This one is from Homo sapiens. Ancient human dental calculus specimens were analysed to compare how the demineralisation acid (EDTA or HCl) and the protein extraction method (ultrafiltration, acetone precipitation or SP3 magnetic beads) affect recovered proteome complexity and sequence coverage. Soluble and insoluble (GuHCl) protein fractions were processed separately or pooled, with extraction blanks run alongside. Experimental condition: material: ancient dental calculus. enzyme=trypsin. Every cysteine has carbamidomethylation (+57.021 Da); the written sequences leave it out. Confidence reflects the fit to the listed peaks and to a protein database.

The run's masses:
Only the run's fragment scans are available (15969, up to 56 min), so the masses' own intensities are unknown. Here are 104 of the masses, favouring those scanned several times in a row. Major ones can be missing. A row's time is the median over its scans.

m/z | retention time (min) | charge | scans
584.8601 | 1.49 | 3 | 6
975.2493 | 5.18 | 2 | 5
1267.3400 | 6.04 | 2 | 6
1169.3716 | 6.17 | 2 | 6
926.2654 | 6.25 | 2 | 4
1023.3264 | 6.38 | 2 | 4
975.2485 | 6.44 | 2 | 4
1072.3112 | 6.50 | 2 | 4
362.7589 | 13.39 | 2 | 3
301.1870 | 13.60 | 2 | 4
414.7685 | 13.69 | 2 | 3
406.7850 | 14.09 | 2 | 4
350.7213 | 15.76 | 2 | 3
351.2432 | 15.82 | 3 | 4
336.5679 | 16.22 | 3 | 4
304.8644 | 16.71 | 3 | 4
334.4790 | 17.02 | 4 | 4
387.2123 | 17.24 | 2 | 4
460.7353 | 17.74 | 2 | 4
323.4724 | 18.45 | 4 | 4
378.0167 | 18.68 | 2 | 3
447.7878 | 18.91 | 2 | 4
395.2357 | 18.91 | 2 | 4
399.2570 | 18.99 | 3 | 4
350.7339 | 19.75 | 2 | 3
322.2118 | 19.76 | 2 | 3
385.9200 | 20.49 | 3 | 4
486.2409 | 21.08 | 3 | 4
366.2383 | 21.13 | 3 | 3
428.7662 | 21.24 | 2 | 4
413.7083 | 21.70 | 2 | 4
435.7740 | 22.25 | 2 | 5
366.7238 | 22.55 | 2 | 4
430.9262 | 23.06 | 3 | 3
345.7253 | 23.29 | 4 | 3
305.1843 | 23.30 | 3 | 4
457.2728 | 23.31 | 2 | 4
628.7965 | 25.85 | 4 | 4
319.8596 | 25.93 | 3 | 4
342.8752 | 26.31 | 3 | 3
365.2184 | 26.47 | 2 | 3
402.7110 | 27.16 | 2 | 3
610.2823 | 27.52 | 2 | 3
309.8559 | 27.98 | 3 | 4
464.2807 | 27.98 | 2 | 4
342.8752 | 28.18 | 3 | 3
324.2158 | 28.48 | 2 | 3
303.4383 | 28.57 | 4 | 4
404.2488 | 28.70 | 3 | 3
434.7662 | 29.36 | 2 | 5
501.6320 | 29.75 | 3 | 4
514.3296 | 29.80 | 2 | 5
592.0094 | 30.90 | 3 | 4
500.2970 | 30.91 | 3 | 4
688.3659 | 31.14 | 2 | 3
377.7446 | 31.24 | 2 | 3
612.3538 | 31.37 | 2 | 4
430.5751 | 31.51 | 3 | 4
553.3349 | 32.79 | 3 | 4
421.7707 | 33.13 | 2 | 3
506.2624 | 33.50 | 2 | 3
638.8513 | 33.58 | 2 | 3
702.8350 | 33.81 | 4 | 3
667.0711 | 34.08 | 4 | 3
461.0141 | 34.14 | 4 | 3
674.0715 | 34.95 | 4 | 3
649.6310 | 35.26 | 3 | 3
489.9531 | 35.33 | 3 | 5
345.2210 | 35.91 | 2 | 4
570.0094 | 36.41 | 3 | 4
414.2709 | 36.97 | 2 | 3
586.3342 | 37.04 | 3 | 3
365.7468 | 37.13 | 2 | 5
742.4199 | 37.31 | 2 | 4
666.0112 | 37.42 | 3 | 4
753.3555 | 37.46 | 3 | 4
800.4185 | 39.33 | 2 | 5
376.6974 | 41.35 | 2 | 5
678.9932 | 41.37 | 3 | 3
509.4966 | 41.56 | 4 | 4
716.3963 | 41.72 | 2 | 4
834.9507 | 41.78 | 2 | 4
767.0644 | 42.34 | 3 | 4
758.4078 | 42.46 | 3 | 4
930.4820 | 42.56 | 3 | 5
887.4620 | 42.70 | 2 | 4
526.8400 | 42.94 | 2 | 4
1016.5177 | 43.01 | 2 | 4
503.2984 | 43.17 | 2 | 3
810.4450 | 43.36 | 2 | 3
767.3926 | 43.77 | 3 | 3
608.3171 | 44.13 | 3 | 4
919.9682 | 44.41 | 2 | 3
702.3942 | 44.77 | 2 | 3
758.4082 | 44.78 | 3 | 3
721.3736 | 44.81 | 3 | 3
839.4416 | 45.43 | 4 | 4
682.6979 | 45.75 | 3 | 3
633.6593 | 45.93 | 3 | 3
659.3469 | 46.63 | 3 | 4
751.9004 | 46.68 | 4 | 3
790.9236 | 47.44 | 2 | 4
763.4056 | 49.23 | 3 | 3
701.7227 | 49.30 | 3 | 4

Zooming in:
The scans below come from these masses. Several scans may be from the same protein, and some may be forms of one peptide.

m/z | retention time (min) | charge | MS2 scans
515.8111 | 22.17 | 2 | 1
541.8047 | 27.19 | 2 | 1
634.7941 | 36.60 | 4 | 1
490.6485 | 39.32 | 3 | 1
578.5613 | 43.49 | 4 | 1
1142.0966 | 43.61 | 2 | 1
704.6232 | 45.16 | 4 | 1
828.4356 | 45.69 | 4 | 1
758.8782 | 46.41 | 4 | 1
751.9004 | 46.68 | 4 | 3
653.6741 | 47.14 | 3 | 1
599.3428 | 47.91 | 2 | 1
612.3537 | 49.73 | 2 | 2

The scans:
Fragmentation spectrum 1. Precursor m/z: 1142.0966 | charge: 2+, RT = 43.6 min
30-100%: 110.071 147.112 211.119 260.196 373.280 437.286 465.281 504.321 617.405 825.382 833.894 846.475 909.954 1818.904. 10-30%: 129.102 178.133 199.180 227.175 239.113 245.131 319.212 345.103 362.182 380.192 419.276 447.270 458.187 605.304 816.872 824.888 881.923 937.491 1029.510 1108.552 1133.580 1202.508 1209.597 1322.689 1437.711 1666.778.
Ions assigned: y1+ (147.112), y2+ (260.196), y3+ (373.280), y4+ (504.321), y5+ (617.405), y7+ (846.475), y16+ (1818.904), y16++ (909.954), b2+ (227.175), b4+ (465.281), b8+ (937.491), b10+ (1108.552), b11+ (1209.597), b11++ (605.304), b12+ (1322.689), b13+ (1437.711), b15+ (1666.778), b15++ (833.894), y1-H2O+ (129.102), b4-H2O+ (447.270), b15-H2O++ (824.888), b15-NH3++ (825.382), b16-NH3++ (881.923), a2+ (199.180), a4+ (437.286), prec-NH3++ (1133.580), int TH-CO (211.119), int TH (239.113), int IM (245.131), int DND (345.103), int LDND (458.187), imm. H (110.071)
Best hit: IITHPNFNGNTLDNDIMLIK - 0.99

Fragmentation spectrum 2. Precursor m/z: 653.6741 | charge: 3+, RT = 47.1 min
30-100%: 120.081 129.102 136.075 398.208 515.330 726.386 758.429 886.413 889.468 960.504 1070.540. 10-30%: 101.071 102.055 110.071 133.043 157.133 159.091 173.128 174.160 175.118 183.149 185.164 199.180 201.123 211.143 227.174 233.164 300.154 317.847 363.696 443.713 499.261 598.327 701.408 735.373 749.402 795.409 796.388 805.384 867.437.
Ions assigned: y1+ (175.118), y5+ (515.330), y6+ (701.408), y7+ (758.429), y8+ (889.468), y9+ (960.504), b5+ (499.261), b6+ (598.327), b7+ (726.386), b7++ (363.696), b8+ (886.413), b8++ (443.713), b10+ (1070.540), int LL-CO (199.180), int LL (227.174), imm. Q (101.071), imm. C(cam) (133.043), imm. W (159.091)
Best hit: RLGN[Deamidated]GVQCLAMGWGLLGR - 0.95

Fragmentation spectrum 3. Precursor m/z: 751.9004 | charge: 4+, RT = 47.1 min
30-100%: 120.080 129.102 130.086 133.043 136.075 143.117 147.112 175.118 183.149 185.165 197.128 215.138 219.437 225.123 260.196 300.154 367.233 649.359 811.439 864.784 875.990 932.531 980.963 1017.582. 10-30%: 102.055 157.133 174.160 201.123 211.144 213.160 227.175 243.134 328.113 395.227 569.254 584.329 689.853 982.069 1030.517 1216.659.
Ions assigned: y1+ (147.112), y2+ (260.196), y10++ (649.359), y14++ (875.990), y14+++ (584.329), y15++ (932.531), y16++ (982.069), y17++ (1017.582), y21++ (1216.659), y21+++ (811.439), y22+++ (864.784), b2+ (243.134), b3+ (300.154), y1-H2O+ (129.102), y1-NH3+ (130.086), b2-H2O+ (225.123), b4-H2O+ (395.227), a1+ (102.055), a2+ (215.138), int IP-CO (183.149), int VI-CO (185.165), int IP (211.144), int VI (213.160), int IL (227.175), int PDD (328.113), int PDDAAV (569.254), imm. F (120.080), imm. C(cam) (133.043), imm. Y (136.075)
Best hit: ELGICPDDAAVIPIKN[Deamidated]N[Deamidated]RFYTIEILK - 0.85; none of these - 0.15

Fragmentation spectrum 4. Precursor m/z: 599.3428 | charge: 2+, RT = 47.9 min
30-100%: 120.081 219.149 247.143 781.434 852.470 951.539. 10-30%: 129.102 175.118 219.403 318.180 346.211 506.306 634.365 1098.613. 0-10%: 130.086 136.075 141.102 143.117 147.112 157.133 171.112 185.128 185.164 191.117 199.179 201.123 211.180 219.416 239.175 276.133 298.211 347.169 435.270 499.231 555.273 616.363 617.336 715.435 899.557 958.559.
Ions assigned: y1+ (175.118), y3+ (435.270), y4+ (506.306), y5+ (634.365), y6+ (781.434), y7+ (852.470), y8+ (951.539), y9+ (1098.613), b2+ (247.143), b3+ (346.211), y5-NH3+ (617.336), a2+ (219.149), int VA-CO (143.117), int VA (171.112), int FQ (276.133), int FVA (318.180), int AFQ (347.169), imm. F (120.081)
Best hit: VFVAFQAFLR - 0.99

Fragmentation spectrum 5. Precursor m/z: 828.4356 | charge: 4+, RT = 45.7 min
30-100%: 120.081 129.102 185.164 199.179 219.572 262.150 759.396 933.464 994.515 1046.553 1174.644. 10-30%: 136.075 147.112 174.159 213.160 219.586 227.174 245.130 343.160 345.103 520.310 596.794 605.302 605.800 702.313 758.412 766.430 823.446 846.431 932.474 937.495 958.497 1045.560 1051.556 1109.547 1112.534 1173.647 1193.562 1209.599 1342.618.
Relative to scan 1, this peptide measures about 1027.53 Da heavier. The peaks in common include scan 1's b2+, b8+, b11+ and b11++. Shifted by that mass: that scan's y1+ to 1174.644 (y11+ here).
Ions assigned: y2+ (262.150), y7+ (759.396), y8+ (846.431), y9+ (933.464), y10+ (1046.553), y11+ (1174.644), y14++ (766.430), y19++ (1051.556), b2+ (227.174), b7+ (823.446), b8+ (937.495), b9+ (994.515), b11+ (1209.599), b11++ (605.302), b11-NH3++ (596.794), a2+ (199.179), int IM (245.130), int LDN (343.160), int DND (345.103), imm. F (120.081), b11++ isotope (605.800)
Best hit: IITHPNFNGNTLDNDIMLIKLSSPATLN[Deamidated]SR - 0.90

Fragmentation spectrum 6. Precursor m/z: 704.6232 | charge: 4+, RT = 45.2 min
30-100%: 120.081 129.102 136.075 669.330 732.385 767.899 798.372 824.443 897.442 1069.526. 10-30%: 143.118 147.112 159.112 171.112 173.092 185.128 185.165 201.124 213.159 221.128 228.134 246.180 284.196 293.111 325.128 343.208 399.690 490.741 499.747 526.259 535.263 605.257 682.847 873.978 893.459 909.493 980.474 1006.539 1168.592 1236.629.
Ions assigned: y1+ (147.112), y2+ (246.180), y7+ (893.459), y8+ (1006.539), y10+ (1236.629), y11++ (682.847), y12++ (732.385), y13++ (767.899), y14++ (824.443), y15++ (873.978), y16++ (909.493), b3+ (343.208), b6+ (669.330), b7+ (798.372), b7++ (399.690), b8+ (897.442), b9++ (499.747), b10+ (1069.526), b10++ (535.263), b11+ (1168.592), y1-H2O+ (129.102), b9-H2O+ (980.474), b9-H2O++ (490.741), b10-H2O++ (526.259), a2+ (159.112), int AV-CO (143.118), int AV (171.112), int TA (173.092), int LA (185.128), int VL-CO (185.165), int VT (201.124), int VL (213.159), int VQ (228.134), int AVL (284.196)
Best hit: SVRPNDEVTAVLAVQTELKECMVVK - 0.99

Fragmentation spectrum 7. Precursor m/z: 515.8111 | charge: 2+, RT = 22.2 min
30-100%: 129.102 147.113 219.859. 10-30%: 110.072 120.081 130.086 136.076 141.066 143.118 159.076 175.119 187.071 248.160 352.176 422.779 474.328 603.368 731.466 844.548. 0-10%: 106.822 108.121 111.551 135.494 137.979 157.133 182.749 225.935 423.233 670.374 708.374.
Ions assigned: y1+ (147.113), y2+ (248.160), y4+ (474.328), y5+ (603.368), y6+ (731.466), y7+ (844.548), y7++ (422.779), b2+ (187.071), b6+ (670.374), y1-H2O+ (129.102), y1-NH3+ (130.086), a2+ (159.076)
Best hit: GELKQ[Deamidated]LLTK - 0.99

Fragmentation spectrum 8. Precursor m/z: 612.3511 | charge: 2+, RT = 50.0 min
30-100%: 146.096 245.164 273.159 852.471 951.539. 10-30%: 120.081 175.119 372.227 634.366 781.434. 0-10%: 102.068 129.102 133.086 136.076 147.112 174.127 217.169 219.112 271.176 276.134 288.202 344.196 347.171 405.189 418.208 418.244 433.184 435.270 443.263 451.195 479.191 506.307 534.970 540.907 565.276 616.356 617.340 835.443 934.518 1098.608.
Compared with scan 4, the neutral mass is about 26.02 Da heavier. Shared peaks include that scan's y1+, y3+, y4+, y5+, y6+, y7+, y8+ and y9+. Moved by the same mass: scan 4's b2+ to 273.159, b3+ to 372.227.
Ions assigned: y1+ (175.119), y2+ (288.202), y3+ (435.270), y4+ (506.307), y5+ (634.366), y6+ (781.434), y7+ (852.471), y8+ (951.539), y9+ (1098.608), b2+ (273.159), b3+ (372.227), b4+ (443.263), y2-NH3+ (271.176), y3-NH3+ (418.244), y5-NH3+ (617.340), y7-NH3+ (835.443), y8-NH3+ (934.518), a2+ (245.164), int AF (219.112), int FQ (276.134), int AFQ (347.171), int AFQA (418.208), imm. F (120.081)
Best hit: [Delta:H(2)C(2)]-VFVAFQAFLR - 0.85; none of these - 0.15

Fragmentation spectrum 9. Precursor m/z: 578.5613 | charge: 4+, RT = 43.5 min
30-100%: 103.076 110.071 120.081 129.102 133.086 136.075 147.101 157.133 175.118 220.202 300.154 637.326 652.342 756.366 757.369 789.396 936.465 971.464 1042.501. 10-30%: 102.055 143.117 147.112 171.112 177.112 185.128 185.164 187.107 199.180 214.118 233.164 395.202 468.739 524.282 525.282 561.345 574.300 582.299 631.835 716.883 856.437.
Ions assigned: y1+ (175.118), y4+ (524.282), y5+ (652.342), y6+ (789.396), y6++ (395.202), y9++ (582.299), y12++ (716.883), b5+ (637.326), b8+ (936.465), b8++ (468.739), b9++ (525.282), b11++ (631.835), b3-H2O++ (177.112), prec-NH3++++ (574.300), int GI-CO (143.117), int GI (171.112), int SV (187.107), int VN (214.118), int LEG (300.154), imm. E (102.055), imm. H (110.071), imm. F (120.081), imm. Y (136.075)
Best hit: KLEEHLEGIVNIFHQYSVR - 0.99

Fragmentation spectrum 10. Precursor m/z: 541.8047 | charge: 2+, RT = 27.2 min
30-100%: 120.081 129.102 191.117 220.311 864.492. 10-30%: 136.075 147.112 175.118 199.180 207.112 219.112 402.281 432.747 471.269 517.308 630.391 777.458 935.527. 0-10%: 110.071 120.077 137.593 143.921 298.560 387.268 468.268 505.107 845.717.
Ions assigned: y1+ (175.118), y3+ (402.281), y4+ (517.308), y5+ (630.391), y6+ (777.458), y7+ (864.492), y7++ (432.747), y8+ (935.527), y8++ (468.268), b2+ (219.112), a2+ (191.117), imm. F (120.081)
Best hit: FASFIDKVR - 0.90

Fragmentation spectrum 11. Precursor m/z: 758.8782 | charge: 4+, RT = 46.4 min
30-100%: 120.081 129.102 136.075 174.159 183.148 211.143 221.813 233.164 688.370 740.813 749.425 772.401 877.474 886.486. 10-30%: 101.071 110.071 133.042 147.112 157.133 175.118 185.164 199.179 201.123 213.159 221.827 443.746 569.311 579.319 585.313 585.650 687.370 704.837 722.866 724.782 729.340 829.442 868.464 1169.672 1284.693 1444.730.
Ions assigned: y1+ (175.118), y5+ (579.319), y7+ (749.425), y8+ (886.486), y8++ (443.746), y11+ (1169.672), y12+ (1284.693), y13+ (1444.730), y13++ (722.866), y14++ (772.401), y16++ (877.474), y16+++ (585.313), b6+ (569.311), b7+ (729.340), y8-H2O+ (868.464), int PL-CO (183.148), int LV-CO (185.164), int PL (211.143), int LV (213.159), imm. Q (101.071), imm. H (110.071), imm. F (120.081), imm. C(cam) (133.042), y16+++ isotope (585.650)
Best hit: GRQAGVCFGDSGSPLVCN[Deamidated]GLIHGIASFVR - 0.90

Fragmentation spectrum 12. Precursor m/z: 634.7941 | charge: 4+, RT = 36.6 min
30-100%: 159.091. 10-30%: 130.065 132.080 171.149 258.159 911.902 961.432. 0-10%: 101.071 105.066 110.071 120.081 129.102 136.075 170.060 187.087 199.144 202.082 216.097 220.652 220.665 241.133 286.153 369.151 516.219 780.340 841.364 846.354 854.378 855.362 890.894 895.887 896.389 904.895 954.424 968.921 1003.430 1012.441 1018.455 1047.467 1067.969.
Ions assigned: y17++ (954.424), b4+ (516.219), b9+ (961.432), b16++ (895.887), imm. Q (101.071), imm. W (159.091), b16++ isotope (896.389)
Best hit: M[Oxidation]DRPLSSSAEAEEELEWQVASR - 0.45; none of these - 0.55

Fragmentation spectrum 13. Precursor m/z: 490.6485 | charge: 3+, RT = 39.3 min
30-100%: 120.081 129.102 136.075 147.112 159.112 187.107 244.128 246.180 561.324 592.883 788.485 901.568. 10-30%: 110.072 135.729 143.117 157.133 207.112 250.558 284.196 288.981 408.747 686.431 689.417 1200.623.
Ions assigned: y1+ (147.112), y2+ (246.180), y5+ (561.324), y6+ (689.417), y7+ (788.485), y8+ (901.568), y11++ (592.883), b2+ (187.107), y1-H2O+ (129.102), a2+ (159.112), int SVG (244.128), int GLL (284.196)
Best hit: VSVGLLLVKSVQ[Deamidated]VK - 0.95

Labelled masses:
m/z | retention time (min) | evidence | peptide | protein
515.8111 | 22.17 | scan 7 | GELKQ[Deamidated]LLTK | S100A12
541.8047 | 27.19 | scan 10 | FASFIDKVR | KRT1 (or a close relative), a contaminant
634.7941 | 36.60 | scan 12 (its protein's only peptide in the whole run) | M[Oxidation]DRPLSSSAEAEEELEWQVASR (only a guess) | ITPRID2, if the peptide is right (rests on one peptide)
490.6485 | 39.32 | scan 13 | VSVGLLLVKSVQ[Deamidated]VK | ZG16B
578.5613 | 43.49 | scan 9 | KLEEHLEGIVNIFHQYSVR | S100A12
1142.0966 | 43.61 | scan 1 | IITHPNFNGNTLDNDIMLIK | Trypsin (P00761) of Sus scrofa, a contaminant
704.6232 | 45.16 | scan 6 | SVRPNDEVTAVLAVQTELKECMVVK | PIP
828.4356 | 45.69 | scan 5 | IITHPNFNGNTLDNDIMLIKLSSPATLN[Deamidated]SR | Trypsin (P00761) of Sus scrofa, a contaminant
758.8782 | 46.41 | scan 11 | GRQAGVCFGDSGSPLVCN[Deamidated]GLIHGIASFVR | ELANE
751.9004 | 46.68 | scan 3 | ELGICPDDAAVIPIKN[Deamidated]N[Deamidated]RFYTIEILK | PIP
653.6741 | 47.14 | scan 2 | RLGN[Deamidated]GVQCLAMGWGLLGR | ELANE
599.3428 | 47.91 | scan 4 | VFVAFQAFLR | ZG16B
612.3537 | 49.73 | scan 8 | [Delta:H(2)C(2)]-VFVAFQAFLR | ZG16B

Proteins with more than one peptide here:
- Scans 1 and 5: 2 peptides of Trypsin (P00761, Sus scrofa), a common contaminant. These scans cover residues 78-107 of its 231 residues.
- Scans 2 and 11: 2 peptides of Neutrophil elastase (ELANE, P08246). These scans cover residues 144-161 and 192-220 of its 267 residues.
- Scans 3 and 6: 2 peptides of Prolactin-inducible protein (PIP, P12273). These scans cover residues 45-69 and 119-144 of its 146 residues.
- Scans 4, 8 and 13: 2 peptides of Pancreatic adenocarcinoma up-regulated factor (ZG16B, Q96DA0). These scans cover residues 43-56 and 86-95 of its 172 residues.
- Scans 7 and 9: 2 peptides of Protein S100-A12 (S100A12, P80511). These scans cover residues 3-21 and 31-39 of its 92 residues.